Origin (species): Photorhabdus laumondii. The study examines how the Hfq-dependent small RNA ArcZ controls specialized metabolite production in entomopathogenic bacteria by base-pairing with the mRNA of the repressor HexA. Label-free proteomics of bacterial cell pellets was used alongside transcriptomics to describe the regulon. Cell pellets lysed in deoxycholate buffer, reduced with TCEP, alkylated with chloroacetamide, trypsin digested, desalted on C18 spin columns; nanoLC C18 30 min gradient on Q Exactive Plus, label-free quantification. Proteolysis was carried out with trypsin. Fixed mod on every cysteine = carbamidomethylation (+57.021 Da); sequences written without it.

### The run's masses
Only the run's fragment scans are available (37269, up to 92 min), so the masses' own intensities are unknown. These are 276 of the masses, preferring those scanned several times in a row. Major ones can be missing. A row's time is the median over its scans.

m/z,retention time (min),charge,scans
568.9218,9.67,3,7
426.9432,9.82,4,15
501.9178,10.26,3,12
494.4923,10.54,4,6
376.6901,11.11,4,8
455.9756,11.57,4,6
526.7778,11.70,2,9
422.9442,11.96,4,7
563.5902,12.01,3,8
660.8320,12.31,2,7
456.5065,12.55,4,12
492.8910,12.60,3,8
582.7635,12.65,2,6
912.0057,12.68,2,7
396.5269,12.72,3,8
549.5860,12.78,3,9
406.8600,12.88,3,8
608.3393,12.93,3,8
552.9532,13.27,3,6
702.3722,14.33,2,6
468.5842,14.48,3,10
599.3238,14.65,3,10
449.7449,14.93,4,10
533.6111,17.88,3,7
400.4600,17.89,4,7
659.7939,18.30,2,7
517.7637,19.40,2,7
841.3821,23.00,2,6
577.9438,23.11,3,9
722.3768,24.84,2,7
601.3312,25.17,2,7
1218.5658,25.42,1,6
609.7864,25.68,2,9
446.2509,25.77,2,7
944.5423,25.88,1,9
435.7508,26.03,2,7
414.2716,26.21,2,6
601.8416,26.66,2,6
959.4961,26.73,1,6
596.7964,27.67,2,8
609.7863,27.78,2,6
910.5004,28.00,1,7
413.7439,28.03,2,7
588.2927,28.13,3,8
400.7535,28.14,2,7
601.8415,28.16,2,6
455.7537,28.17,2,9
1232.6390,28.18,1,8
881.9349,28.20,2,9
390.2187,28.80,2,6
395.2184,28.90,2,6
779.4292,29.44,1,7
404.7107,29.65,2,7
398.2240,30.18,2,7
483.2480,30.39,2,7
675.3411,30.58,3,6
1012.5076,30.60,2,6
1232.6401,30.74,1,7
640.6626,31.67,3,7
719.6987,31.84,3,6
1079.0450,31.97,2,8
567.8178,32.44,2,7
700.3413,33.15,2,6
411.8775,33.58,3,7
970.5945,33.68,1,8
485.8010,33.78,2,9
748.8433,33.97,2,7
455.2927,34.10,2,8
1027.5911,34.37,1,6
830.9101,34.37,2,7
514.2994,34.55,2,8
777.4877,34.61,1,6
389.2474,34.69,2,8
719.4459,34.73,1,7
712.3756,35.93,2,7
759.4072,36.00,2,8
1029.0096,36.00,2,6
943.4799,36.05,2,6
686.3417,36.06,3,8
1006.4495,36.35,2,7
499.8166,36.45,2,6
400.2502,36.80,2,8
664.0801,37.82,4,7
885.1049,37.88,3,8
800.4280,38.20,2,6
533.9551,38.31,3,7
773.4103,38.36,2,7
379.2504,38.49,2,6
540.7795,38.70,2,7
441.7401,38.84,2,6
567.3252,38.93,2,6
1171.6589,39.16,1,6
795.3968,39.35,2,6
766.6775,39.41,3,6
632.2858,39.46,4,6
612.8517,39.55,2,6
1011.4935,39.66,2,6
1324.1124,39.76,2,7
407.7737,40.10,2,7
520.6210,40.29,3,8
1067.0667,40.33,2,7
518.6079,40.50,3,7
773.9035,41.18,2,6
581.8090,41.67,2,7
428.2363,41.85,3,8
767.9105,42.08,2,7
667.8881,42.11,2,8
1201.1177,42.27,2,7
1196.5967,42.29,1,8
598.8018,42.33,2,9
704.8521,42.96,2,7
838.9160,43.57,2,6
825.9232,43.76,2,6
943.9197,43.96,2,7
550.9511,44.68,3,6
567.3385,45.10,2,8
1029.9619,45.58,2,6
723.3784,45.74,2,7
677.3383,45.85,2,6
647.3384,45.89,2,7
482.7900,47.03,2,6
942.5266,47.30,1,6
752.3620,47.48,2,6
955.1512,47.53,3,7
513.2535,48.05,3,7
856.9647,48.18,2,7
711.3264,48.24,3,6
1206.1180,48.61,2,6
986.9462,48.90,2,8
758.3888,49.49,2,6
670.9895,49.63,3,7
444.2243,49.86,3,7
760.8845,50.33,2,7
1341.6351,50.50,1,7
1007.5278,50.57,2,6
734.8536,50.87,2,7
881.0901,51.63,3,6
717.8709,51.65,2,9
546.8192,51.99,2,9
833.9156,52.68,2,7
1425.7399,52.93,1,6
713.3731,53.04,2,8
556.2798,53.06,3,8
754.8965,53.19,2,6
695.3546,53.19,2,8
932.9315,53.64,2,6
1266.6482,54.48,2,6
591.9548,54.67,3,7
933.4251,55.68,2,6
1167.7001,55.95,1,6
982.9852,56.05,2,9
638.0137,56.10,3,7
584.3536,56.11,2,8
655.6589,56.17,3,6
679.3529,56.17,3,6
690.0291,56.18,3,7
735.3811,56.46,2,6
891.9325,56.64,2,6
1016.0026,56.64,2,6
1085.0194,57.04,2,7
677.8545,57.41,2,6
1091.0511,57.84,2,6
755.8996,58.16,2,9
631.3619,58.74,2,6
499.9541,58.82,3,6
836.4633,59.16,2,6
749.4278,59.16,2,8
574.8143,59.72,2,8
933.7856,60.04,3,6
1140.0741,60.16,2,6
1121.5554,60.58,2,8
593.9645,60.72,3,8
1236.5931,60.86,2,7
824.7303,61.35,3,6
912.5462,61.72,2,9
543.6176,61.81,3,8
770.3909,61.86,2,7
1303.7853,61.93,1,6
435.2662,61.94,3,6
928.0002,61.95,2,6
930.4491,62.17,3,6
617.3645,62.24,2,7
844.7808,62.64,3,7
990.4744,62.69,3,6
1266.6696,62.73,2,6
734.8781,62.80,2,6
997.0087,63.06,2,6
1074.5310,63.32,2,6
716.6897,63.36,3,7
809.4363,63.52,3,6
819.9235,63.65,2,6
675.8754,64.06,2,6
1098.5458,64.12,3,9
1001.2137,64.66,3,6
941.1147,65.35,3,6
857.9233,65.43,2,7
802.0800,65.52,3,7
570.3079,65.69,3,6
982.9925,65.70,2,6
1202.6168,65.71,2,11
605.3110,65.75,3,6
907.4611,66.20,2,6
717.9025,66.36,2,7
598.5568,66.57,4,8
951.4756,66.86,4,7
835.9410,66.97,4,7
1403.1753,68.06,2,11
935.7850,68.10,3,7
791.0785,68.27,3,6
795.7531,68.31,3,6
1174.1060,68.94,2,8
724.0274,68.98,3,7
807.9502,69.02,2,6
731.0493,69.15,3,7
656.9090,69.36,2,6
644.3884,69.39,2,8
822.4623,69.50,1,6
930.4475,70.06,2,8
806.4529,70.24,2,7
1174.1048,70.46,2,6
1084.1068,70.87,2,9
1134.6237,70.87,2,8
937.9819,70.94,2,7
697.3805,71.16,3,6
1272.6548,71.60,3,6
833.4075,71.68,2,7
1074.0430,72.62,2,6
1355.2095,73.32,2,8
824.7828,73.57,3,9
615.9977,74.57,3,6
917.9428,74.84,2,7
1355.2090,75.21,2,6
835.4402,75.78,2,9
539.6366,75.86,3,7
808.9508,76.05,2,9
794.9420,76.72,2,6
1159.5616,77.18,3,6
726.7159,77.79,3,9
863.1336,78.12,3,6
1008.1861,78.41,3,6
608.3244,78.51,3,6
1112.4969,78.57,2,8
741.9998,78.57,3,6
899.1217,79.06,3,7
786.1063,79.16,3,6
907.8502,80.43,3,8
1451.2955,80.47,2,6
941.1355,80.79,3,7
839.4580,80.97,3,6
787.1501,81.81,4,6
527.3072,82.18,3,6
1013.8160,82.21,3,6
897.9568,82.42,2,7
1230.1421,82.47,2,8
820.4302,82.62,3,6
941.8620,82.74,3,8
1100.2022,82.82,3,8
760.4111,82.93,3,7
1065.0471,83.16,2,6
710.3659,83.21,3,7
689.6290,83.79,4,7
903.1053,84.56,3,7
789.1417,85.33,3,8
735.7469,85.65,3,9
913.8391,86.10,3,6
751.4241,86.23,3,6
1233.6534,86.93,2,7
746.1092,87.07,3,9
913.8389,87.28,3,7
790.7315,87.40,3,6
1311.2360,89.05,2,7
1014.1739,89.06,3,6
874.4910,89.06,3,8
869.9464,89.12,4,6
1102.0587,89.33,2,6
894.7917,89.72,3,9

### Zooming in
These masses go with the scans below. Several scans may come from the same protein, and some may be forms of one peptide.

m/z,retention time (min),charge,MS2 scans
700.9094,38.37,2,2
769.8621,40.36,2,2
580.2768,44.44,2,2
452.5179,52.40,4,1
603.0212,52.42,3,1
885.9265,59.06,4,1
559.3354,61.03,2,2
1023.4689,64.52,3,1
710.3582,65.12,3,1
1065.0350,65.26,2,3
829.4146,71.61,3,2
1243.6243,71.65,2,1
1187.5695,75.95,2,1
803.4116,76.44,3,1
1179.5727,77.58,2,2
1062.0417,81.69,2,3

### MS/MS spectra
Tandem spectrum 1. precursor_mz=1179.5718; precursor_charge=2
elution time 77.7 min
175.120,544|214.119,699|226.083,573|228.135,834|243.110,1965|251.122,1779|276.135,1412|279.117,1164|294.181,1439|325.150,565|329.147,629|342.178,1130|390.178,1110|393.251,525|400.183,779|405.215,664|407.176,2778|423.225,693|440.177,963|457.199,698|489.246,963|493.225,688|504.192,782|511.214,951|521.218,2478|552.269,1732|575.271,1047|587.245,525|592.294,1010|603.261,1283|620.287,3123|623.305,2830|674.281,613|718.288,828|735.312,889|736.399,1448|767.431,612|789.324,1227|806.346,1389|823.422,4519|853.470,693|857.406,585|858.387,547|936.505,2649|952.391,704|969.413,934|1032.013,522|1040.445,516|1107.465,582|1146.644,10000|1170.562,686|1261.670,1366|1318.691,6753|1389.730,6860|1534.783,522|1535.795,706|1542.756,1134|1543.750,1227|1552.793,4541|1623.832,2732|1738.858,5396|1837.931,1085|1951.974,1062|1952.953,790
Rank 1: MFQNVDAYAGDPILSLAEEFK
How sure: 0.99
Alternatives: n/a
From: Aminotransferase (GPY51_22865, A0A6L9JV36)
Fragment ions: 214.119 internal NV, 243.110 internal QN, 251.122 a2, 276.135 internal FQ, 279.117 b2, 294.181 y2, 329.147 internal NVD, 342.178 internal QNV, 390.178 internal FQN, 400.183 internal NVDA, 405.215 y3-H2O, 407.176 b3, 423.225 y3, 457.199 internal QNVD, 489.246 internal FQNV, 493.225 a4, 504.192 b4-NH3, 521.218 b4, 552.269 y4, 592.294 a5, 603.261 b5-NH3, 620.287 b5, 623.305 y5, 718.288 b6-NH3, 735.312 b6, 789.324 b7-NH3, 806.346 b7, 823.422 y7, 936.505 y8, 952.391 b8-NH3, 969.413 b8, 1032.013 y19-NH3^2, 1040.445 b9, 1146.644 y10, 1170.562 p-H2O^2, 1261.670 y11, 1318.691 y12, 1389.730 y13, 1534.783 y14-H2O, 1535.795 y14-H2O M+1, 1552.793 y14, 1623.832 y15, 1738.858 y16, 1837.931 y17, 1951.974 y18, 1952.953 y18 M+1

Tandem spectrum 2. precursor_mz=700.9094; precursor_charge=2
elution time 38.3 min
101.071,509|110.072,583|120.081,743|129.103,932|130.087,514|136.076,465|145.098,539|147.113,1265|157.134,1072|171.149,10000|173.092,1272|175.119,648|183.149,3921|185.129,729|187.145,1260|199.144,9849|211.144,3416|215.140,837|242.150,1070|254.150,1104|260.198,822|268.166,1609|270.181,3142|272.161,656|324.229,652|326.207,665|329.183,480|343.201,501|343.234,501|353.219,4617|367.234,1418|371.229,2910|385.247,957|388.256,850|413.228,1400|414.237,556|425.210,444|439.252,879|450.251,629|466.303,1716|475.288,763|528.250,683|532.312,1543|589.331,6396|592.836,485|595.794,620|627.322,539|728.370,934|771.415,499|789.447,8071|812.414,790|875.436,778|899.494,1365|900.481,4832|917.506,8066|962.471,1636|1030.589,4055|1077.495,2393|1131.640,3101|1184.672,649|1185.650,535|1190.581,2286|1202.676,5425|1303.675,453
Rank 1: VVATIQSLGGSGALK
How sure: 0.99
Alternatives: n/a
From: Aminotransferase (GPY51_22865, A0A6L9JV36)
Fragment ions: 101.071 Imm-Q, 129.103 y1-H2O, 130.087 y1-NH3, 145.098 internal AT-CO, 147.113 y1, 157.134 internal AL-CO, 171.149 a2, 173.092 internal AT, 185.129 internal AL, 187.145 internal TI-CO, 199.144 b2, 215.140 internal TI, 242.150 internal IQ, 254.150 internal VAT-H2O, 260.198 y2, 270.181 b3, 272.161 internal VAT, 329.183 internal IQS, 343.201 y8-NH3^2, 343.234 a4, 353.219 b4-H2O, 371.229 b4, 385.247 internal VATI, 388.256 y4, 414.237 internal ATIQ, 450.251 y10-H2O^2, 466.303 b5-H2O, 475.288 y5, 532.312 y6, 589.331 y7, 592.836 y13-H2O^2, 789.447 y9, 899.494 y10-H2O, 900.481 y10-NH3, 917.506 y10, 1030.589 y11, 1131.640 y12, 1184.672 y13-H2O, 1185.650 y13-NH3, 1202.676 y13
Looks chimeric with: PLLDSFTVDHTR (2+, m/z 700.86): 175.119 y1, 211.144 b2, 324.229 b3, 413.228 y3, 439.252 b4, 528.250 y4, 627.322 y5, 728.370 y6, 875.436 y7, 962.471 y8, 1077.495 y9, 1190.581 y10, 1303.675 y11

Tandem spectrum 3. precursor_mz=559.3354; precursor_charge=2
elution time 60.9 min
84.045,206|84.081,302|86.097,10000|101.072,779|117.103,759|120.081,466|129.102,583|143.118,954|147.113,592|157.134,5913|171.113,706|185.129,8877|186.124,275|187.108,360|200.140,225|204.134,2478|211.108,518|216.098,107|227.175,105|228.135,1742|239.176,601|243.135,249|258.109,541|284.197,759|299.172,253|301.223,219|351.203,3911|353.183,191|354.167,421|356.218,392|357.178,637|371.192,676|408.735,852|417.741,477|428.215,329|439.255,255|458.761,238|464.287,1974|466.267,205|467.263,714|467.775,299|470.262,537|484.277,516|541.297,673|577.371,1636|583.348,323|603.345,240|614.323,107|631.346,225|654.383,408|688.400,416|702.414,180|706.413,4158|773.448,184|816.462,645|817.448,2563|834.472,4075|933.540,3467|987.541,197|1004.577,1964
Rank 1: LAVQELLFGK
How sure: 0.99
Alternatives: n/a
From: Aminotransferase (GPY51_22865, A0A6L9JV36)
Fragment ions: 84.045 Imm-E-H2O, 84.081 Imm-K-NH3, 86.097 Imm-L/I, 101.072 Imm-Q, 120.081 Imm-F, 129.102 y1-H2O, 143.118 internal AV-CO, 147.113 y1, 157.134 a2, 171.113 internal AV, 185.129 b2, 186.124 y2-H2O, 187.108 y2-NH3, 200.140 internal VQ-CO, 204.134 y2, 227.175 internal LL, 228.135 internal VQ, 243.135 internal EL, 258.109 internal QE, 284.197 b3, 299.172 internal AVQ, 351.203 y3, 353.183 internal QEL-H2O, 356.218 internal ELL, 357.178 internal VQE, 371.192 internal QEL, 408.735 y7-H2O^2, 417.741 y7^2, 428.215 internal AVQE, 458.761 y8-NH3^2, 464.287 y4, 470.262 internal VQEL, 484.277 internal QELL, 541.297 b5, 577.371 y5, 654.383 b6, 688.400 y6-H2O, 706.413 y6, 816.462 y7-H2O, 817.448 y7-NH3, 834.472 y7, 933.540 y8, 1004.577 y9

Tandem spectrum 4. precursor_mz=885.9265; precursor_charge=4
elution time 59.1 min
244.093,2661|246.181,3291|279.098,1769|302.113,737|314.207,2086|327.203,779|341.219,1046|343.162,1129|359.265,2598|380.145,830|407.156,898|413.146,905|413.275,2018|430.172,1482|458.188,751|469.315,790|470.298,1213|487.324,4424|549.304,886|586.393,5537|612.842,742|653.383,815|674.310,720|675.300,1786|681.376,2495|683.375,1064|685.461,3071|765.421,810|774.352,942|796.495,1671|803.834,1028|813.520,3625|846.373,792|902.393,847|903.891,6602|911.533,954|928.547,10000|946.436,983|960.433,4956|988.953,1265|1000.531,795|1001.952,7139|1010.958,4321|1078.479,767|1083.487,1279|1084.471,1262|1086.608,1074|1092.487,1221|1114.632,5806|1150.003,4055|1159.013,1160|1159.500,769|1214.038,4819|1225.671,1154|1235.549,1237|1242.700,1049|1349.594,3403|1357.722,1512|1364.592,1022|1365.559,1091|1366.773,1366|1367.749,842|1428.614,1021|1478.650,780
Rank 1: SIIVMHPCCHNPTGSDLTYDQWDQVVQIVK
How sure: 0.99
Alternatives: n/a
From: Aminotransferase (GPY51_22865, A0A6L9JV36)
Fragment ions: 244.093 internal DQ, 246.181 y2, 279.098 internal YD, 302.113 internal WD, 314.207 b3, 327.203 internal QVV, 341.219 internal VQI, 343.162 internal DQV, 359.265 y3, 380.145 internal TYD, 407.156 internal YDQ, 413.275 b4, 430.172 internal DQW, 458.188 internal PTGSD, 469.315 y4-H2O, 470.298 y4-NH3, 487.324 y4, 549.304 y9-NH3^2, 586.393 y5, 612.842 y10-H2O^2, 653.383 a6, 674.310 b18^3, 675.300 b11^2, 681.376 b6, 685.461 y6, 774.352 b13^2, 796.495 y7-NH3, 813.520 y7, 846.373 b15^2, 903.891 b16^2, 928.547 y8, 960.433 b17^2, 1001.952 b18-H2O^2, 1010.958 b18^2, 1083.487 b19-H2O^2, 1092.487 b19^2, 1114.632 y9, 1150.003 b20^2, 1214.038 b21^2, 1235.549 b10, 1349.594 b11, 1357.722 y11, 1364.592 b23^2, 1428.614 b24^2

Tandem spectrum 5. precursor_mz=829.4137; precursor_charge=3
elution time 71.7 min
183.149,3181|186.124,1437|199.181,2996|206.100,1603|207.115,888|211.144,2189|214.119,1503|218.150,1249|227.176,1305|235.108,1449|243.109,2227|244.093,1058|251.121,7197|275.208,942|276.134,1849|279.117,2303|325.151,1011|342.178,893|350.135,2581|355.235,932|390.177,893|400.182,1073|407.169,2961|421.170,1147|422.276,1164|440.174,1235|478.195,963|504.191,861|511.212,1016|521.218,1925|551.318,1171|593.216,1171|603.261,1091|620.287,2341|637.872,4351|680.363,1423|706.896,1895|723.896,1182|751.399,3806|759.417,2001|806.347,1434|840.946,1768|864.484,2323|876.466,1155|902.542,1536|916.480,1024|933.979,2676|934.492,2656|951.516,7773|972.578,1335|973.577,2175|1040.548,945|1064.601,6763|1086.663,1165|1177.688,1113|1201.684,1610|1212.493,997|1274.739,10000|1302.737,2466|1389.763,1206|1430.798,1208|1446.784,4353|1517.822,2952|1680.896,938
Against scan 1, the neutral mass is about 128.09 Da heavier. The peaks in common include that scan's b2, b4, b5 and b7. Moved by the same mass: that scan's y2 to 422.276 (y3 here), y3 to 551.318 (y4 here), y4 to 680.363 (y5 here), y5 to 751.399 (y6 here), y7 to 951.516 (y8 here).
Rank 1: MFQNVDAYAGDPILSLAEEFKK
How sure: 0.99
Alternatives: n/a
From: Aminotransferase (GPY51_22865, A0A6L9JV36)
Fragment ions: 183.149 internal PI-CO, 186.124 internal NV-CO, 199.181 internal IL-CO, 207.115 internal AY-CO, 211.144 internal PI, 214.119 internal NV, 227.176 internal IL, 235.108 internal AY, 243.109 internal QN, 244.093 internal AGD, 251.121 a2, 275.208 y2, 276.134 internal FQ, 279.117 b2, 342.178 internal QNV, 350.135 internal DAY, 390.177 internal FQN, 400.182 internal NVDA, 421.170 internal DAYA, 422.276 y3, 504.191 b4-NH3, 521.218 b4, 551.318 y4, 603.261 b5-NH3, 620.287 b5, 637.872 y11^2, 680.363 y5, 723.896 y13^2, 751.399 y6, 759.417 y14^2, 806.347 b7, 840.946 y15^2, 864.484 y7, 876.466 y16^2, 933.979 y17^2, 934.492 y8-NH3, 951.516 y8, 1064.601 y9, 1177.688 y10, 1212.493 b11, 1274.739 y11, 1389.763 y12, 1446.784 y13, 1517.822 y14, 1680.896 y15

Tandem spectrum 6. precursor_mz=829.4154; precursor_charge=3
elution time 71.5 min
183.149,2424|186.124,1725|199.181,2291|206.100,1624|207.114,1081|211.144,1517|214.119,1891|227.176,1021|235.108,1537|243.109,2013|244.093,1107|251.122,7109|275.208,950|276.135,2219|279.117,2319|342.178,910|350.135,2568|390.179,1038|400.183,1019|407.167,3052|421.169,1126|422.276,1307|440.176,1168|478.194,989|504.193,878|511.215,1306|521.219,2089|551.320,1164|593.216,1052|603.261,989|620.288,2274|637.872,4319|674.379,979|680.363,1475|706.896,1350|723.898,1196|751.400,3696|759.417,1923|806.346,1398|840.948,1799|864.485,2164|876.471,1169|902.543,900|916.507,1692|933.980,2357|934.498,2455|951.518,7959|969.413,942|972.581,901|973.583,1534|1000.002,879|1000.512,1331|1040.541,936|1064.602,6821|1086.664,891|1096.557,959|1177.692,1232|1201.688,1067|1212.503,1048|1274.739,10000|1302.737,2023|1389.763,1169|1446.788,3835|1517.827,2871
The same precursor as scan 5 and at about the same time. Shared peaks include that scan's y12, y13, y13^2, y14, y14^2, y15^2, y16^2 and y17^2.
Rank 1: MFQNVDAYAGDPILSLAEEFKK
How sure: 0.99
Alternatives: n/a
From: Aminotransferase (GPY51_22865, A0A6L9JV36)
Fragment ions: 183.149 internal PI-CO, 186.124 internal NV-CO, 199.181 internal IL-CO, 207.114 internal AY-CO, 211.144 internal PI, 214.119 internal NV, 227.176 internal IL, 235.108 internal AY, 243.109 internal QN, 244.093 internal AGD, 251.122 a2, 275.208 y2, 276.135 internal FQ, 279.117 b2, 342.178 internal QNV, 350.135 internal DAY, 390.179 internal FQN, 400.183 internal NVDA, 421.169 internal DAYA, 422.276 y3, 504.193 b4-NH3, 521.219 b4, 551.320 y4, 603.261 b5-NH3, 620.288 b5, 637.872 y11^2, 680.363 y5, 723.898 y13^2, 751.400 y6, 759.417 y14^2, 806.346 b7, 840.948 y15^2, 864.485 y7, 876.471 y16^2, 933.980 y17^2, 934.498 y8-NH3, 951.518 y8, 969.413 b8, 1040.541 y19^2, 1064.602 y9, 1177.692 y10, 1212.503 b11, 1274.739 y11, 1389.763 y12, 1446.788 y13, 1517.827 y14

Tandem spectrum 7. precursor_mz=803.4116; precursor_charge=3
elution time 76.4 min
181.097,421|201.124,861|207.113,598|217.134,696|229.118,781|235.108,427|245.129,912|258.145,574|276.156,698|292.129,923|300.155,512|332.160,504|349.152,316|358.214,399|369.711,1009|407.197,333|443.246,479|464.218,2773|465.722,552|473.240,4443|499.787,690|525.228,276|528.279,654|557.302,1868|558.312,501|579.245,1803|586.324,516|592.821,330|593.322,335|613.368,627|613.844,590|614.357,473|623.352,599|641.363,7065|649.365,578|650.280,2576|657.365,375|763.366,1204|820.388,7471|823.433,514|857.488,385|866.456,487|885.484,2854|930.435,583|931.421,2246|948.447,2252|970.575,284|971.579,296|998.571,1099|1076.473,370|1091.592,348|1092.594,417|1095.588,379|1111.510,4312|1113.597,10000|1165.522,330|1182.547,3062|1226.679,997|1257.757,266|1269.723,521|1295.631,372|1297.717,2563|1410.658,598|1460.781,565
Rank 1: ERELLPFLDIAYQGLADGMEK
How sure: 0.99
Alternatives: n/a
From: Aminotransferase (GPY51_22865, A0A6L9JV36)
Fragment ions: 201.124 internal LD-CO, 207.113 internal AY-CO, 217.134 internal PF-CO, 229.118 internal LD, 235.108 internal AY, 245.129 internal PF, 258.145 y2-H2O, 276.156 y2, 292.129 internal YQ, 300.155 internal DIA, 349.152 internal YQG, 358.214 internal LPF, 369.711 b6^2, 407.197 y3, 443.246 b7^2, 464.218 y4, 465.722 y9-H2O^2, 473.240 internal PFLD, 499.787 b8^2, 528.279 b4, 557.302 b9^2, 579.245 y5, 586.324 internal PFLDI, 613.368 a5, 613.844 b10^2, 623.352 b5-H2O, 641.363 b5, 649.365 b11^2, 650.280 y6, 657.365 internal PFLDIA, 763.366 y7, 820.388 y8, 823.433 b14^2, 857.488 a7, 885.484 b7, 930.435 y9-H2O, 931.421 y9-NH3, 948.447 y9, 970.575 a8, 971.579 a8 M+1, 998.571 b8, 1095.588 b9-H2O, 1111.510 y10, 1113.597 b9, 1165.522 y11-NH3, 1182.547 y11, 1226.679 b10, 1269.723 a11, 1295.631 y12, 1297.717 b11, 1410.658 y13, 1460.781 b12

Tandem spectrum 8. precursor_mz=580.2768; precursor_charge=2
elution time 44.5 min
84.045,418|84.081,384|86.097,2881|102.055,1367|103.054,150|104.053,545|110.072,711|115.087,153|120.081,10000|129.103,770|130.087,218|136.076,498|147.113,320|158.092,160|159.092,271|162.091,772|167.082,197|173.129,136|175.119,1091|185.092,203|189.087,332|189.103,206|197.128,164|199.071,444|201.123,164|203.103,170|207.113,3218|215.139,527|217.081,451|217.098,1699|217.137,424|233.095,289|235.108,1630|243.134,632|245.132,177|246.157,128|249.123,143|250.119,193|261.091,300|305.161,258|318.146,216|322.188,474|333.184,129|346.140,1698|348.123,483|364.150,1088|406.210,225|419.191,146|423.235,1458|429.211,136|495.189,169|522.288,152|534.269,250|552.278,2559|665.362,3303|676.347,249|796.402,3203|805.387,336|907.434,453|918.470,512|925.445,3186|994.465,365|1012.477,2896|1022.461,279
Rank 1: FSEMLETFR
How sure: 0.99
Alternatives: n/a
From: Aminotransferase (GPY51_22865, A0A6L9JV36)
Fragment ions: 84.045 Imm-E-H2O, 86.097 Imm-L/I, 102.055 Imm-E, 104.053 Imm-M, 120.081 Imm-F, 158.092 y1-NH3, 175.119 y1, 189.087 internal SE-CO, 199.071 internal SE-H2O, 207.113 a2, 215.139 internal LE-CO, 217.081 internal SE, 217.098 b2-H2O, 217.137 internal ML-CO, 233.095 internal EM-CO, 235.108 b2, 243.134 internal LE, 245.132 internal ML, 249.123 internal TF, 261.091 internal EM, 305.161 y2-NH3, 322.188 y2, 333.184 y5^2, 346.140 b3-H2O, 348.123 internal SEM, 364.150 b3, 406.210 y3-NH3, 423.235 y3, 495.189 b4, 534.269 y4-H2O, 552.278 y4, 665.362 y5, 796.402 y6, 907.434 y7-H2O, 925.445 y7, 994.465 y8-H2O, 1012.477 y8

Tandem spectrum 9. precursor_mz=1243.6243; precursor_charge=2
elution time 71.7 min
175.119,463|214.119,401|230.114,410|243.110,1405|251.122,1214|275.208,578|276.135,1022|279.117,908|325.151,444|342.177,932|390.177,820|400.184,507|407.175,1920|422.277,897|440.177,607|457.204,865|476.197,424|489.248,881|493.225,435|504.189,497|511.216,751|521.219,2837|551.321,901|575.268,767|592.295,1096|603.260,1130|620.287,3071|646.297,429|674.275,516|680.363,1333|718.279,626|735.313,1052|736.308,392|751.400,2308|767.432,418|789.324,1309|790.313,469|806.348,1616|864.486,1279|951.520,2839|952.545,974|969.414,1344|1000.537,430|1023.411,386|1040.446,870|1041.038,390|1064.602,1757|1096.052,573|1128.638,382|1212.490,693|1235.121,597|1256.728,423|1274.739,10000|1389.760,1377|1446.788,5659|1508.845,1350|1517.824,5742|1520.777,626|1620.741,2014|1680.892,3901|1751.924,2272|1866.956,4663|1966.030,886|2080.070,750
The same neutral mass as scan 6, in a different charge state and at about the same time. The peaks in common include scan 6's y6, y7, y8, y9, y11, y12, y13 and y14.
Rank 1: MFQNVDAYAGDPILSLAEEFKK
How sure: 0.99
Alternatives: n/a
From: Aminotransferase (GPY51_22865, A0A6L9JV36)
Fragment ions: 214.119 internal NV, 243.110 internal QN, 251.122 a2, 275.208 y2, 276.135 internal FQ, 279.117 b2, 342.177 internal QNV, 390.177 internal FQN, 400.184 internal NVDA, 407.175 b3, 422.277 y3, 457.204 internal QNVD, 489.248 internal FQNV, 493.225 a4, 504.189 b4-NH3, 521.219 b4, 551.321 y4, 592.295 a5, 603.260 b5-NH3, 620.287 b5, 680.363 y5, 735.313 b6, 736.308 b6 M+1, 751.400 y6, 789.324 b7-NH3, 806.348 b7, 864.486 y7, 951.520 y8, 969.414 b8, 1040.446 b9, 1064.602 y9, 1096.052 y20-NH3^2, 1256.728 y11-H2O, 1274.739 y11, 1389.760 y12, 1446.788 y13, 1517.824 y14, 1680.892 y15, 1751.924 y16, 1866.956 y17, 1966.030 y18, 2080.070 y19

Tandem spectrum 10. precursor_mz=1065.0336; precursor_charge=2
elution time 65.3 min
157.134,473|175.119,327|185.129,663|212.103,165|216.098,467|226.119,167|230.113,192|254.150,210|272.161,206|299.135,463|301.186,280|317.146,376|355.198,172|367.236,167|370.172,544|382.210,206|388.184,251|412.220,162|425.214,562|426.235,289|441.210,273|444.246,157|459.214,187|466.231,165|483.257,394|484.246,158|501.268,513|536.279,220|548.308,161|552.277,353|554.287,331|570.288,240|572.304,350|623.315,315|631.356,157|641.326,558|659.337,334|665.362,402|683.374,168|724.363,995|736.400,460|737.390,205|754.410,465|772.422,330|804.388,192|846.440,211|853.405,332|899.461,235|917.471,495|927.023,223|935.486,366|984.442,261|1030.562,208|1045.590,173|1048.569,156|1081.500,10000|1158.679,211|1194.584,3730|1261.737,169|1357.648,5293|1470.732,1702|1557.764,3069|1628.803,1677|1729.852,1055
Rank 1: ALSQTASLYLPMEGLESYR
How sure: 0.99
Alternatives: n/a
From: Aminotransferase (GPY51_22865, A0A6L9JV36)
Fragment ions: 157.134 a2, 175.119 y1, 185.129 b2, 212.103 internal QT-H2O, 216.098 internal SQ, 230.113 internal QT, 254.150 b3-H2O, 272.161 b3, 299.135 internal SQT-H2O, 317.146 internal SQT, 382.210 b4-H2O, 388.184 internal SQTA, 425.214 y3, 483.257 b5-H2O, 484.246 b5-NH3, 501.268 b5, 572.304 b6, 641.326 b7-H2O, 659.337 b7, 724.363 y6, 754.410 b8-H2O, 772.422 b8, 853.405 y7, 917.471 b9-H2O, 935.486 b9, 984.442 y8, 1030.562 b10-H2O, 1048.569 b10, 1081.500 y9, 1194.584 y10, 1357.648 y11, 1470.732 y12, 1557.764 y13, 1628.803 y14, 1729.852 y15

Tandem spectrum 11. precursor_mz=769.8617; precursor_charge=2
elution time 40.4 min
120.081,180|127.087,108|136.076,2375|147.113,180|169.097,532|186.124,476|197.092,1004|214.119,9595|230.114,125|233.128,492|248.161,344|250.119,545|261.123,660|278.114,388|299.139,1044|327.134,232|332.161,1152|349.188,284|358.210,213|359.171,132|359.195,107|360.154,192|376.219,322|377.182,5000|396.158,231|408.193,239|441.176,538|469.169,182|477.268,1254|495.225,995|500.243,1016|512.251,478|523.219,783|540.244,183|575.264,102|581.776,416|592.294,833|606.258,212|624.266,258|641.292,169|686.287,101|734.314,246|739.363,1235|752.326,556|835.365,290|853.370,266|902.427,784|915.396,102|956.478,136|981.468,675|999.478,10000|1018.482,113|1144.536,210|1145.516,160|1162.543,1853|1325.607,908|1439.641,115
Rank 1: VNYYPYFDTQTK
How sure: 0.99
Alternatives: n/a
From: Aminotransferase (GPY51_22865, A0A6L9JV36)
Fragment ions: 120.081 Imm-F, 136.076 Imm-Y, 147.113 y1, 186.124 a2, 197.092 b2-NH3, 214.119 b2, 230.114 internal TQ, 233.128 internal YP-CO, 248.161 y2, 250.119 internal NY-CO, 261.123 internal YP, 278.114 internal NY, 299.139 internal YY-CO, 327.134 internal YY, 349.188 a3, 358.210 y3-H2O, 359.171 b3-H2O, 359.195 y3-NH3, 360.154 b3-NH3, 376.219 y3, 377.182 b3, 408.193 internal PYF, 441.176 internal NYY, 477.268 y4, 500.243 y8^2, 512.251 a4, 523.219 b4-NH3, 540.244 b4, 575.264 y5-NH3, 581.776 y9^2, 592.294 y5, 624.266 internal PYFDT, 739.363 y6, 752.326 internal PYFDTQ, 902.427 y7, 981.468 y8-H2O, 999.478 y8, 1144.536 y9-H2O, 1162.543 y9, 1325.607 y10, 1439.641 y11

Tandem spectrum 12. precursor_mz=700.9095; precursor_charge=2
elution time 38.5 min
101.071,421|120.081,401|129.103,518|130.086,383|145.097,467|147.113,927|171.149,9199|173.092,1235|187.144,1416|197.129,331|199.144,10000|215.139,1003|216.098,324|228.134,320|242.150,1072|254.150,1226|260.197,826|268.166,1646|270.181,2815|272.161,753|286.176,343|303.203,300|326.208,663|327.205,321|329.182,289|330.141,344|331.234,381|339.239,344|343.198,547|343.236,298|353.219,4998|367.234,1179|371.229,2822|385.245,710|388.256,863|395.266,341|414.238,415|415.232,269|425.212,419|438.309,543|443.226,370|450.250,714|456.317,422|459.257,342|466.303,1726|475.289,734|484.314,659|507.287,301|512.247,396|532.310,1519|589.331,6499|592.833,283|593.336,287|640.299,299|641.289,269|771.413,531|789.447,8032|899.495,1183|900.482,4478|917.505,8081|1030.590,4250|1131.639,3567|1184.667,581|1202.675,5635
Same precursor as scan 2 and at about the same time. The peaks in common include that scan's y5, y6, y7, y9, y10, y11, y12 and y13.
Rank 1: VVATIQSLGGSGALK
How sure: 0.99
Alternatives: n/a
From: Aminotransferase (GPY51_22865, A0A6L9JV36)
Fragment ions: 101.071 Imm-Q, 129.103 y1-H2O, 130.086 y1-NH3, 145.097 internal AT-CO, 147.113 y1, 171.149 a2, 173.092 internal AT, 187.144 internal TI-CO, 197.129 internal TI-H2O, 199.144 b2, 215.139 internal TI, 216.098 internal QS, 228.134 internal LGG, 242.150 internal IQ, 254.150 internal VAT-H2O, 260.197 y2, 268.166 internal ATI-H2O, 270.181 b3, 272.161 internal VAT, 286.176 internal ATI, 329.182 internal IQS, 331.234 y3, 343.198 y8-NH3^2, 343.236 a4, 353.219 b4-H2O, 371.229 b4, 385.245 internal VATI, 388.256 y4, 414.238 internal ATIQ, 450.250 y10-H2O^2, 456.317 a5, 459.257 y10^2, 466.303 b5-H2O, 475.289 y5, 484.314 b5, 507.287 y11-NH3^2, 532.310 y6, 589.331 y7, 592.833 y13-H2O^2, 593.336 y13-H2O^2 M+1, 789.447 y9, 899.495 y10-H2O, 900.482 y10-NH3, 917.505 y10, 1030.590 y11, 1131.639 y12, 1184.667 y13-H2O, 1202.675 y13

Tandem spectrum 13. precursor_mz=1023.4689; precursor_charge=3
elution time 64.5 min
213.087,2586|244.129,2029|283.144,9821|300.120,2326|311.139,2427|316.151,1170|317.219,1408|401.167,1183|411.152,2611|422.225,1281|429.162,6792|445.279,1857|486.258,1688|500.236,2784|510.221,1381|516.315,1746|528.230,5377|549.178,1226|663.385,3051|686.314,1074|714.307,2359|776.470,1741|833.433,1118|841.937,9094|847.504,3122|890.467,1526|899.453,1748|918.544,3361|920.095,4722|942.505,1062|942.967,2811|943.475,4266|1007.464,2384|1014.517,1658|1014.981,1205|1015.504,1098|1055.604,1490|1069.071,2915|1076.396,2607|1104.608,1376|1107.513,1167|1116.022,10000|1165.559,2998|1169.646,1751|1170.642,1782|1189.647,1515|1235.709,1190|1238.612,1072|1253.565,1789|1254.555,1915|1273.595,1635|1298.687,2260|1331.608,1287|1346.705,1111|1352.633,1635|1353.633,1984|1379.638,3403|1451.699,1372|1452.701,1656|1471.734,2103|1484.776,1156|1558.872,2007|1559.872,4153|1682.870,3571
Rank 1: YFPDSEVWCSDPTWENHAAIFAGAGIK
How sure: 0.99
Alternatives: n/a
From: Aminotransferase (GPY51_22865, A0A6L9JV36)
Fragment ions: 213.087 internal PD, 283.144 a2, 300.120 internal PDS, 311.139 b2, 316.151 internal SEV, 317.219 y3, 401.167 internal SDPT, 429.162 internal PDSE, 445.279 y5, 516.315 y6, 528.230 internal PDSEV, 549.178 internal WCSD, 663.385 y7, 714.307 internal PDSEVW, 776.470 y8, 833.433 y16-NH3^2, 841.937 y16^2, 847.504 y9, 899.453 y17^2, 918.544 y10, 920.095 y25^3, 942.967 y18^2, 943.475 y18^2 M+1, 1055.604 y11, 1107.513 y20-NH3^2, 1116.022 y20^2, 1165.559 y21^2, 1169.646 y12, 1170.642 y12 M+1, 1273.595 y23^2, 1298.687 y13, 1379.638 y25^2, 1484.776 y14, 1682.870 y16

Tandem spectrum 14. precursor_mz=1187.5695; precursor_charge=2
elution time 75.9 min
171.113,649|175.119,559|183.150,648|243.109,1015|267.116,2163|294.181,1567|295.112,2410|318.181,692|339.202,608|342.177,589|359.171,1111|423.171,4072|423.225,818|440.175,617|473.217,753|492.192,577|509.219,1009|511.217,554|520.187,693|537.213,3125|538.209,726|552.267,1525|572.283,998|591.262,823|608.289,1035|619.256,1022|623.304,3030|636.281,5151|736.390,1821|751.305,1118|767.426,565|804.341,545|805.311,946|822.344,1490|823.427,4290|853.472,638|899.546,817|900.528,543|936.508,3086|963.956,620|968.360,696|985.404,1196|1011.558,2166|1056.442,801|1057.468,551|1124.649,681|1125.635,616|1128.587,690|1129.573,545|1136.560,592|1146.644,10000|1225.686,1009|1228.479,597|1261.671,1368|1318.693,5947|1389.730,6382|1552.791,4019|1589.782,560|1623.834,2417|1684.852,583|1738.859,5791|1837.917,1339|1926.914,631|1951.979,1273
Relative to scan 1, the neutral mass is about 16.00 Da heavier. Shared peaks include that scan's y10, y11, y12, y13, y14, y15, y16 and y17. Moved by the same mass: that scan's b2 to 295.112, b3 to 423.171, b4 to 537.213, b5 to 636.281, b6 to 751.305.
Rank 1: M(ox)FQNVDAYAGDPILSLAEEFK
How sure: 0.99
Alternatives: n/a
From: Aminotransferase (GPY51_22865, A0A6L9JV36)
Fragment ions: 243.109 internal QN, 267.116 a2, 294.181 y2, 295.112 b2, 342.177 internal QNV, 359.171 b3-CH4SO, 423.171 b3, 423.225 y3, 473.217 b4-CH4SO, 509.219 a4, 520.187 b4-NH3, 537.213 b4, 538.209 b4 M+1, 552.267 y4, 572.283 b5-CH4SO, 608.289 a5, 619.256 b5-NH3, 623.304 y5, 636.281 b5, 736.390 y6, 751.305 b6, 804.341 b7-H2O, 805.311 b7-NH3, 822.344 b7, 823.427 y7, 936.508 y8, 985.404 b8, 1056.442 b9, 1146.644 y10, 1261.671 y11, 1318.693 y12, 1389.730 y13, 1552.791 y14, 1623.834 y15, 1738.859 y16, 1837.917 y17

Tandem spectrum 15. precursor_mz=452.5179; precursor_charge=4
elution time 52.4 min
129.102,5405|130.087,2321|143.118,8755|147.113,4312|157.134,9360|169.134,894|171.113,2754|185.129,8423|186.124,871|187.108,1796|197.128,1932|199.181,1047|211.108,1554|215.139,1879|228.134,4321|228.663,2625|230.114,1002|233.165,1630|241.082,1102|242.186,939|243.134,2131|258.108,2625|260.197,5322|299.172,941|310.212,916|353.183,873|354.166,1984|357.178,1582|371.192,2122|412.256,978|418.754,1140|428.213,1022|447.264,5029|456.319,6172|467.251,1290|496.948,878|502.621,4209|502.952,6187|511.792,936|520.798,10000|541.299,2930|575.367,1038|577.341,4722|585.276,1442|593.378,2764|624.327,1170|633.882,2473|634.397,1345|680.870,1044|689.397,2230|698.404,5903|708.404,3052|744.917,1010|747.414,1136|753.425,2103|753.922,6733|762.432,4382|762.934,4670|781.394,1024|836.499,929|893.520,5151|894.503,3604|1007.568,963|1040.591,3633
Compared with scan 3, this peptide measures about 689.39 Da heavier. The peaks in common include scan 3's b2, b5 and y1. Shifted by that mass, divided by the ion's charge: that scan's y2 to 893.520 (y8 here), y3 to 1040.591 (y9 here), y7^2 to 762.432 (y13^2 here).
Rank 1: LAVQELLFGKDHPVLK
How sure: 0.99
Alternatives: n/a
From: Aminotransferase (GPY51_22865, A0A6L9JV36)
Fragment ions: 129.102 y1-H2O, 130.087 y1-NH3, 143.118 internal AV-CO, 147.113 y1, 157.134 a2, 169.134 internal PV-CO, 171.113 internal AV, 185.129 b2, 186.124 internal GK, 197.128 internal PV, 215.139 internal EL-CO, 228.134 internal VQ, 228.663 y4^2, 230.114 internal QE-CO, 242.186 y2-H2O, 243.134 internal EL, 258.108 internal QE, 260.197 y2, 299.172 internal AVQ, 310.212 internal PVL, 353.183 internal QEL-H2O, 357.178 internal VQE, 371.192 internal QEL, 412.256 b4, 418.754 y7^2, 428.213 internal AVQE, 447.264 y8^2, 456.319 y4, 511.792 y9-H2O^2, 520.798 y9^2, 541.299 b5, 577.341 y10^2, 593.378 y5, 633.882 y11^2, 689.397 y12-H2O^2, 698.404 y12^2, 708.404 y6, 753.425 y13-H2O^2, 753.922 y13-NH3^2, 762.432 y13^2, 762.934 y13^2 M+1, 836.499 y7, 893.520 y8, 1040.591 y9

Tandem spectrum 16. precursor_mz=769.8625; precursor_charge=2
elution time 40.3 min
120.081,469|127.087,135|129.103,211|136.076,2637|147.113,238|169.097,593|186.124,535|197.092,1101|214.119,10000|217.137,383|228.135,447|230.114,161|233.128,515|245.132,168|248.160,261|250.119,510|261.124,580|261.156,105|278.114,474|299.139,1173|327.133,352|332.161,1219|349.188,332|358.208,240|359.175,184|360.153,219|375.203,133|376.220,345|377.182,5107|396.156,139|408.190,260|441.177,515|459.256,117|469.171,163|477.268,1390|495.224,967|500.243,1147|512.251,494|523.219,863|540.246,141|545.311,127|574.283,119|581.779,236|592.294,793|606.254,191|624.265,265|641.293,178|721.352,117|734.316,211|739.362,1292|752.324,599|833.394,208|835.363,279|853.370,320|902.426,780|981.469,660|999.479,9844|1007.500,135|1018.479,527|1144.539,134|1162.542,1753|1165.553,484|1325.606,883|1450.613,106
The same precursor as scan 11 and at about the same time. Recurring here: that scan's y5, y6, y7, y8, y8^2, y9, y9^2 and y10.
Rank 1: VNYYPYFDTQTK
How sure: 0.99
Alternatives: n/a
From: Aminotransferase (GPY51_22865, A0A6L9JV36)
Fragment ions: 120.081 Imm-F, 129.103 y1-H2O, 136.076 Imm-Y, 147.113 y1, 186.124 a2, 197.092 b2-NH3, 214.119 b2, 230.114 internal TQ, 233.128 internal YP-CO, 248.160 y2, 250.119 internal NY-CO, 261.124 internal YP, 278.114 internal NY, 299.139 internal YY-CO, 327.133 internal YY, 349.188 a3, 358.208 y3-H2O, 359.175 b3-H2O, 360.153 b3-NH3, 376.220 y3, 377.182 b3, 408.190 internal PYF, 441.177 internal NYY, 459.256 y4-H2O, 477.268 y4, 500.243 y8^2, 512.251 a4, 523.219 b4-NH3, 540.246 b4, 574.283 y5-H2O, 581.779 y9^2, 592.294 y5, 624.265 internal PYFDT, 721.352 y6-H2O, 739.362 y6, 752.324 internal PYFDTQ, 902.426 y7, 981.469 y8-H2O, 999.479 y8, 1144.539 y9-H2O, 1162.542 y9, 1325.606 y10

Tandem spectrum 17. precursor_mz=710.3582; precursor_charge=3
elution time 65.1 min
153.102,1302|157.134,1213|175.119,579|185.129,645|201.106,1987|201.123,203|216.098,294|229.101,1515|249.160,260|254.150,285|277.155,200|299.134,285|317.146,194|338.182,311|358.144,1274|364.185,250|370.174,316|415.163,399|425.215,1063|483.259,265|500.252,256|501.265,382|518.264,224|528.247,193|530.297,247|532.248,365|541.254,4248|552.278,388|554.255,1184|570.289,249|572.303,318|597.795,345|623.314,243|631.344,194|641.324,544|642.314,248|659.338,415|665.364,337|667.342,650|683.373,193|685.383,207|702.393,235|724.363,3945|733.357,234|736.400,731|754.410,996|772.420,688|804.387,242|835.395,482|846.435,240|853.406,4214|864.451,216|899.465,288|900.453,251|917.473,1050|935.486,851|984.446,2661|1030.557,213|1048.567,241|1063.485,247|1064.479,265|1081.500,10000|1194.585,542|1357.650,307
The same neutral mass as scan 10, in a different charge state and at about the same time. Recurring here: that scan's y1, y3, y6, y7, y8, y9, y10 and y11.
Rank 1: ALSQTASLYLPMEGLESYR
How sure: 0.99
Alternatives: n/a
From: Aminotransferase (GPY51_22865, A0A6L9JV36)
Fragment ions: 157.134 a2, 175.119 y1, 185.129 b2, 201.106 internal PM-CO, 201.123 internal LS, 216.098 internal SQ, 229.101 internal PM, 249.160 internal LY-CO, 254.150 b3-H2O, 277.155 internal LY, 299.134 internal SQT-H2O, 317.146 internal SQT, 338.182 y2, 358.144 internal PME, 364.185 internal SLY, 415.163 internal PMEG, 425.215 y3, 483.259 b5-H2O, 501.265 b5, 528.247 internal PMEGL, 532.248 y9-H2O^2, 541.254 y9^2, 554.255 y4, 572.303 b6, 597.795 y10^2, 631.344 a7, 641.324 b7-H2O, 642.314 b7-NH3, 659.338 b7, 667.342 y5, 724.363 y6, 754.410 b8-H2O, 772.420 b8, 835.395 y7-H2O, 853.406 y7, 917.473 b9-H2O, 935.486 b9, 984.446 y8, 1030.557 b10-H2O, 1048.567 b10, 1063.485 y9-H2O, 1064.479 y9-NH3, 1081.500 y9, 1194.585 y10, 1357.650 y11

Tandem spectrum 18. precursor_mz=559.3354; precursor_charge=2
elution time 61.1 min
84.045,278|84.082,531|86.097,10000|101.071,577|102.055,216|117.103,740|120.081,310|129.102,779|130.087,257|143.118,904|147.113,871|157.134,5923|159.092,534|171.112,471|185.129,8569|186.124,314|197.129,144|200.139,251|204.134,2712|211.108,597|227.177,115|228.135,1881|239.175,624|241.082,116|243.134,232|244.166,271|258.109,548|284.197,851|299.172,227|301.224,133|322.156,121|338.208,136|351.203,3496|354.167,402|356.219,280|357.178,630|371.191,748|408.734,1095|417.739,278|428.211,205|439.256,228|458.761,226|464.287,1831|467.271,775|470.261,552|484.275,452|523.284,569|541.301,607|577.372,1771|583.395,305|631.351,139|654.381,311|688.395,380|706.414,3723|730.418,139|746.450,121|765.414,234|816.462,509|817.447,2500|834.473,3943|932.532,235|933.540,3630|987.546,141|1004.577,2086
Same precursor as scan 3 and at about the same time. Shared peaks include scan 3's y3, y4, y5, y6, y7, y7^2, y8 and y9.
Rank 1: LAVQELLFGK
How sure: 0.99
Alternatives: n/a
From: Aminotransferase (GPY51_22865, A0A6L9JV36)
Fragment ions: 84.045 Imm-E-H2O, 84.082 Imm-K-NH3, 86.097 Imm-L/I, 101.071 Imm-Q, 102.055 Imm-E, 120.081 Imm-F, 129.102 y1-H2O, 130.087 y1-NH3, 143.118 internal AV-CO, 147.113 y1, 157.134 a2, 171.112 internal AV, 185.129 b2, 186.124 y2-H2O, 200.139 internal VQ-CO, 204.134 y2, 227.177 internal LL, 228.135 internal VQ, 243.134 internal EL, 258.109 internal QE, 284.197 b3, 299.172 internal AVQ, 338.208 internal ELL-H2O, 351.203 y3, 356.219 internal ELL, 357.178 internal VQE, 371.191 internal QEL, 408.734 y7-H2O^2, 417.739 y7^2, 428.211 internal AVQE, 458.761 y8-NH3^2, 464.287 y4, 467.271 y8^2, 470.261 internal VQEL, 484.275 internal QELL, 523.284 b5-H2O, 541.301 b5, 577.372 y5, 654.381 b6, 706.414 y6, 816.462 y7-H2O, 817.447 y7-NH3, 834.473 y7, 933.540 y8, 987.546 y9-NH3, 1004.577 y9

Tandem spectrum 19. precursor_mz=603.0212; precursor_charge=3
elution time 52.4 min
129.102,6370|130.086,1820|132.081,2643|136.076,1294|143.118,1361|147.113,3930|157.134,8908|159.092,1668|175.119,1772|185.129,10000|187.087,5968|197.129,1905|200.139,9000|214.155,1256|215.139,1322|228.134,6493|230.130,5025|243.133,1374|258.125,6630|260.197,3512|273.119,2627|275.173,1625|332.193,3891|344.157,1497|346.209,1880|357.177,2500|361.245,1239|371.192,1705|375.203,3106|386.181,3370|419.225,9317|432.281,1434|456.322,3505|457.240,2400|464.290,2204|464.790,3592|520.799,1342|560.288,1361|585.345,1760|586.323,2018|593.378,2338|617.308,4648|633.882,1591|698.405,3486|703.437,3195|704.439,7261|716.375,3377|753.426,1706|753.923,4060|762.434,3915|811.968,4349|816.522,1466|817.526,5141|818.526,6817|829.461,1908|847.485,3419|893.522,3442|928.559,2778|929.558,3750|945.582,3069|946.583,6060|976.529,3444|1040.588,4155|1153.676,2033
Same neutral mass as scan 15, in a different charge state and at about the same time. Recurring here: scan 15's y4, y5, y8, y9, y9^2, y11^2, y12^2 and y13^2.
Rank 1: LAVQELLFGKDHPVLK
How sure: 0.99
Alternatives: n/a
From: Aminotransferase (GPY51_22865, A0A6L9JV36)
Fragment ions: 129.102 y1-H2O, 130.086 y1-NH3, 147.113 y1, 157.134 a2, 185.129 b2, 260.197 y2, 357.177 internal VQE, 371.192 internal QEL, 456.322 y4, 520.799 y9^2, 593.378 y5, 633.882 y11^2, 698.405 y12^2, 753.426 y13-H2O^2, 753.923 y13-NH3^2, 762.434 y13^2, 811.968 y14^2, 847.485 y15^2, 893.522 y8, 1040.588 y9, 1153.676 y10
Looks chimeric with: NIFLVGPMGAGK (2+, m/z 602.33): 228.134 b2, 275.173 y3, 332.193 y4, 375.203 b3, 560.288 y6, 617.308 y7, 716.375 y8, 829.461 y9, 976.529 y10

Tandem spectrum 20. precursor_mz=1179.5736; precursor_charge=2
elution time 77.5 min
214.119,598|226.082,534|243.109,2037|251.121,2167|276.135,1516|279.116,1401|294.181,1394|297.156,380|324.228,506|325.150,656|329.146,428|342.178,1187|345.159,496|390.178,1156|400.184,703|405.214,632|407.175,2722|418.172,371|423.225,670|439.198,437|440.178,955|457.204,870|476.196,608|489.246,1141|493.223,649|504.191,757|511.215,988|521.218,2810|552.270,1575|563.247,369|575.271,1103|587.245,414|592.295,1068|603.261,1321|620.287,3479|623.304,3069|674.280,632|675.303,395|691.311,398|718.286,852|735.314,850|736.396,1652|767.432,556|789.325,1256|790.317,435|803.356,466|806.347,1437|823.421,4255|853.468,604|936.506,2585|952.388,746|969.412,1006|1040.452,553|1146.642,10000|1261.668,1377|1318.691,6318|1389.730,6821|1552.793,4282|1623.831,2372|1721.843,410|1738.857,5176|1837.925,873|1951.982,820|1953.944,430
Same precursor as scan 1 and at about the same time. Shared peaks include scan 1's y11, y12, y13, y14, y15, y16, y17 and y18.
Rank 1: MFQNVDAYAGDPILSLAEEFK
How sure: 0.99
Alternatives: n/a
From: Aminotransferase (GPY51_22865, A0A6L9JV36)
Fragment ions: 214.119 internal NV, 243.109 internal QN, 251.121 a2, 276.135 internal FQ, 279.116 b2, 294.181 y2, 324.228 internal PIL, 329.146 internal NVD, 342.178 internal QNV, 390.178 internal FQN, 400.184 internal NVDA, 405.214 y3-H2O, 407.175 b3, 423.225 y3, 457.204 internal QNVD, 489.246 internal FQNV, 493.223 a4, 504.191 b4-NH3, 521.218 b4, 552.270 y4, 592.295 a5, 603.261 b5-NH3, 620.287 b5, 623.304 y5, 718.286 b6-NH3, 735.314 b6, 736.396 y6, 789.325 b7-NH3, 790.317 b7-NH3 M+1, 806.347 b7, 823.421 y7, 936.506 y8, 952.388 b8-NH3, 969.412 b8, 1040.452 b9, 1146.642 y10, 1261.668 y11, 1318.691 y12, 1389.730 y13, 1552.793 y14, 1623.831 y15, 1721.843 y16-NH3, 1738.857 y16, 1837.925 y17, 1951.982 y18

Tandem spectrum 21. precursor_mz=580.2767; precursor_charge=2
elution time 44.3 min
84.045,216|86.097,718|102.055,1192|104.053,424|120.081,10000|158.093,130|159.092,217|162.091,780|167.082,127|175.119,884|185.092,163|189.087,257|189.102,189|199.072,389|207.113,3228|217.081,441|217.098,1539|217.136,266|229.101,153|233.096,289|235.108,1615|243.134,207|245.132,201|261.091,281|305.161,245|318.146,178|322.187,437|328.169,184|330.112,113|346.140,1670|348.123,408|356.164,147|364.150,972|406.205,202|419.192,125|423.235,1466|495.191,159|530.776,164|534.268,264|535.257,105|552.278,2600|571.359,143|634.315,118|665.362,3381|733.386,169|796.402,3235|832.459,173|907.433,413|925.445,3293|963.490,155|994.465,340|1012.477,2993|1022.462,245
Same precursor as scan 8 and at about the same time. Recurring here: scan 8's y1, y2, y3, y4, y5, y6, y7 and y8.
Rank 1: FSEMLETFR
How sure: 0.99
Alternatives: n/a
From: Aminotransferase (GPY51_22865, A0A6L9JV36)
Fragment ions: 84.045 Imm-E-H2O, 86.097 Imm-L/I, 102.055 Imm-E, 104.053 Imm-M, 120.081 Imm-F, 158.093 y1-NH3, 175.119 y1, 189.087 internal SE-CO, 199.072 internal SE-H2O, 207.113 a2, 217.081 internal SE, 217.098 b2-H2O, 217.136 internal ML-CO, 233.096 internal EM-CO, 235.108 b2, 243.134 internal LE, 245.132 internal ML, 261.091 internal EM, 305.161 y2-NH3, 322.187 y2, 330.112 internal SEM-H2O, 346.140 b3-H2O, 348.123 internal SEM, 364.150 b3, 406.205 y3-NH3, 423.235 y3, 495.191 b4, 534.268 y4-H2O, 552.278 y4, 665.362 y5, 796.402 y6, 907.433 y7-H2O, 925.445 y7, 994.465 y8-H2O, 1012.477 y8

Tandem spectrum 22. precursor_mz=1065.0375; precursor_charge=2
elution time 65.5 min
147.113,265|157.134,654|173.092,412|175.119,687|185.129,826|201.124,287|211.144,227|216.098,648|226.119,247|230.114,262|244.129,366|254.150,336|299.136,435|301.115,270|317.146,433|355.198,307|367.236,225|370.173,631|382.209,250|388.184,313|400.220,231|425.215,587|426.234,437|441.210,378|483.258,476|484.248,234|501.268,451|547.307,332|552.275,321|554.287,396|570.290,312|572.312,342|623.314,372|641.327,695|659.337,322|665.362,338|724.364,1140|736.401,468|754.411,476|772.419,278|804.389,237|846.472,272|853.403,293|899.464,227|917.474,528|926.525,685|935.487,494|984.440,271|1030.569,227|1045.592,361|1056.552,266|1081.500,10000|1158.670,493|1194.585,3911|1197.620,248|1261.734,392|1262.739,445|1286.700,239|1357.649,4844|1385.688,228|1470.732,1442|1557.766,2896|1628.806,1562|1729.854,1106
The same neutral mass as scan 17, at another charge and at about the same time. The peaks in common include scan 17's y1, y3, y6, y7, y8, y9, y10 and y11.
Rank 1: ALSQTASLYLPMEGLESYR
How sure: 0.99
Alternatives: n/a
From: Aminotransferase (GPY51_22865, A0A6L9JV36)
Fragment ions: 157.134 a2, 173.092 internal TA, 175.119 y1, 185.129 b2, 201.124 internal LS, 211.144 internal LP, 216.098 internal SQ, 230.114 internal QT, 254.150 b3-H2O, 299.136 internal SQT-H2O, 317.146 internal SQT, 382.209 b4-H2O, 388.184 internal SQTA, 400.220 b4, 425.215 y3, 483.258 b5-H2O, 501.268 b5, 641.327 b7-H2O, 659.337 b7, 724.364 y6, 754.411 b8-H2O, 772.419 b8, 853.403 y7, 917.474 b9-H2O, 935.487 b9, 984.440 y8, 1081.500 y9, 1194.585 y10, 1357.649 y11, 1470.732 y12, 1557.766 y13, 1628.806 y14, 1729.854 y15

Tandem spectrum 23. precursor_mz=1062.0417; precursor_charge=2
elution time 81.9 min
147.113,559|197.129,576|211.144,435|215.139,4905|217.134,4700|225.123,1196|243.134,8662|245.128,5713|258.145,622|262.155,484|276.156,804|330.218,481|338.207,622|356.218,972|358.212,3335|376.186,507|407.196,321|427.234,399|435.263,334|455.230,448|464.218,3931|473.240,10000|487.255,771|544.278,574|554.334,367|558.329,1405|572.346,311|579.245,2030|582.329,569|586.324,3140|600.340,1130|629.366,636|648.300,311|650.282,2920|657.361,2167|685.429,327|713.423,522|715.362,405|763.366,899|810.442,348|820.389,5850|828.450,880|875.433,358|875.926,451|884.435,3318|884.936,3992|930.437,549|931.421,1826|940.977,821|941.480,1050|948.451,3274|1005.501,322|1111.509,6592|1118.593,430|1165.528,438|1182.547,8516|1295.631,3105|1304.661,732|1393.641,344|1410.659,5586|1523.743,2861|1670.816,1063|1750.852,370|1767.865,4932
Against scan 7, the neutral mass is about 285.14 Da lighter. The peaks in common include scan 7's y6, y7, y8, y9, y10, y11, y12 and y13. Shifted by that mass: scan 7's b4 to 243.134 (b2 here), b5 to 356.218 (b3 here), b7 to 600.340 (b5 here), b8 to 713.423 (b6 here), b9 to 828.450 (b7 here).
Rank 1: ELLPFLDIAYQGLADGMEK
How sure: 0.99
Alternatives: n/a
From: Aminotransferase (GPY51_22865, A0A6L9JV36)
Fragment ions: 147.113 y1, 211.144 internal LP, 215.139 a2, 217.134 internal PF-CO, 225.123 b2-H2O, 243.134 b2, 245.128 internal PF, 258.145 y2-H2O, 276.156 y2, 338.207 b3-H2O, 356.218 b3, 358.212 internal LPF, 376.186 internal FLD, 407.196 y3, 435.263 b4-H2O, 464.218 y4, 473.240 internal PFLD, 572.346 a5, 579.245 y5, 582.329 b5-H2O, 586.324 internal PFLDI, 600.340 b5, 650.282 y6, 657.361 internal PFLDIA, 685.429 a6, 713.423 b6, 763.366 y7, 810.442 b7-H2O, 820.389 y8, 828.450 b7, 875.433 y16-H2O^2, 875.926 y16-NH3^2, 884.435 y16^2, 884.936 y16^2 M+1, 930.437 y9-H2O, 931.421 y9-NH3, 940.977 y17^2, 941.480 y17^2 M+1, 948.451 y9, 1111.509 y10, 1165.528 y11-NH3, 1182.547 y11, 1295.631 y12, 1393.641 y13-NH3, 1410.659 y13, 1523.743 y14, 1670.816 y15, 1750.852 y16-NH3, 1767.865 y16

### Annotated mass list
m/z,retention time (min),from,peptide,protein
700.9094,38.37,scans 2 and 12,VVATIQSLGGSGALK,Aminotransferase (A0A6L9JV36)
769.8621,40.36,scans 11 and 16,VNYYPYFDTQTK,Aminotransferase (A0A6L9JV36)
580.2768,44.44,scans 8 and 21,FSEMLETFR,Aminotransferase (A0A6L9JV36)
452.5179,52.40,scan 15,LAVQELLFGKDHPVLK,Aminotransferase (A0A6L9JV36)
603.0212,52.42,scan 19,LAVQELLFGKDHPVLK,Aminotransferase (A0A6L9JV36)
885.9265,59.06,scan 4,SIIVMHPCCHNPTGSDLTYDQWDQVVQIVK,Aminotransferase (A0A6L9JV36)
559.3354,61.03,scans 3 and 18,LAVQELLFGK,Aminotransferase (A0A6L9JV36)
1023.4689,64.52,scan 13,YFPDSEVWCSDPTWENHAAIFAGAGIK,Aminotransferase (A0A6L9JV36)
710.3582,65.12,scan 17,ALSQTASLYLPMEGLESYR,Aminotransferase (A0A6L9JV36)
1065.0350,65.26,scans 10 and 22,ALSQTASLYLPMEGLESYR,Aminotransferase (A0A6L9JV36)
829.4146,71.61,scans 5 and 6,MFQNVDAYAGDPILSLAEEFKK,Aminotransferase (A0A6L9JV36)
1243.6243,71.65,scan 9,MFQNVDAYAGDPILSLAEEFKK,Aminotransferase (A0A6L9JV36)
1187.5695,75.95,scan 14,M(ox)FQNVDAYAGDPILSLAEEFK,Aminotransferase (A0A6L9JV36)
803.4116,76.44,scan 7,ERELLPFLDIAYQGLADGMEK,Aminotransferase (A0A6L9JV36)
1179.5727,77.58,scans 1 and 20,MFQNVDAYAGDPILSLAEEFK,Aminotransferase (A0A6L9JV36)
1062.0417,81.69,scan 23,ELLPFLDIAYQGLADGMEK,Aminotransferase (A0A6L9JV36)

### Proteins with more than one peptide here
- Scans 1, 2, 3, 4, 5, 6, 7, 8, 9, 10, 11, 12, 13, 14, 15, 16, 17, 18, 19, 20, 21, 22 and 23: 12 peptides of Aminotransferase (GPY51_22865, A0A6L9JV36). These scans cover residues 1-22, 58-92, 95-109, 118-156, 160-168 and 174-224 of its 399 residues.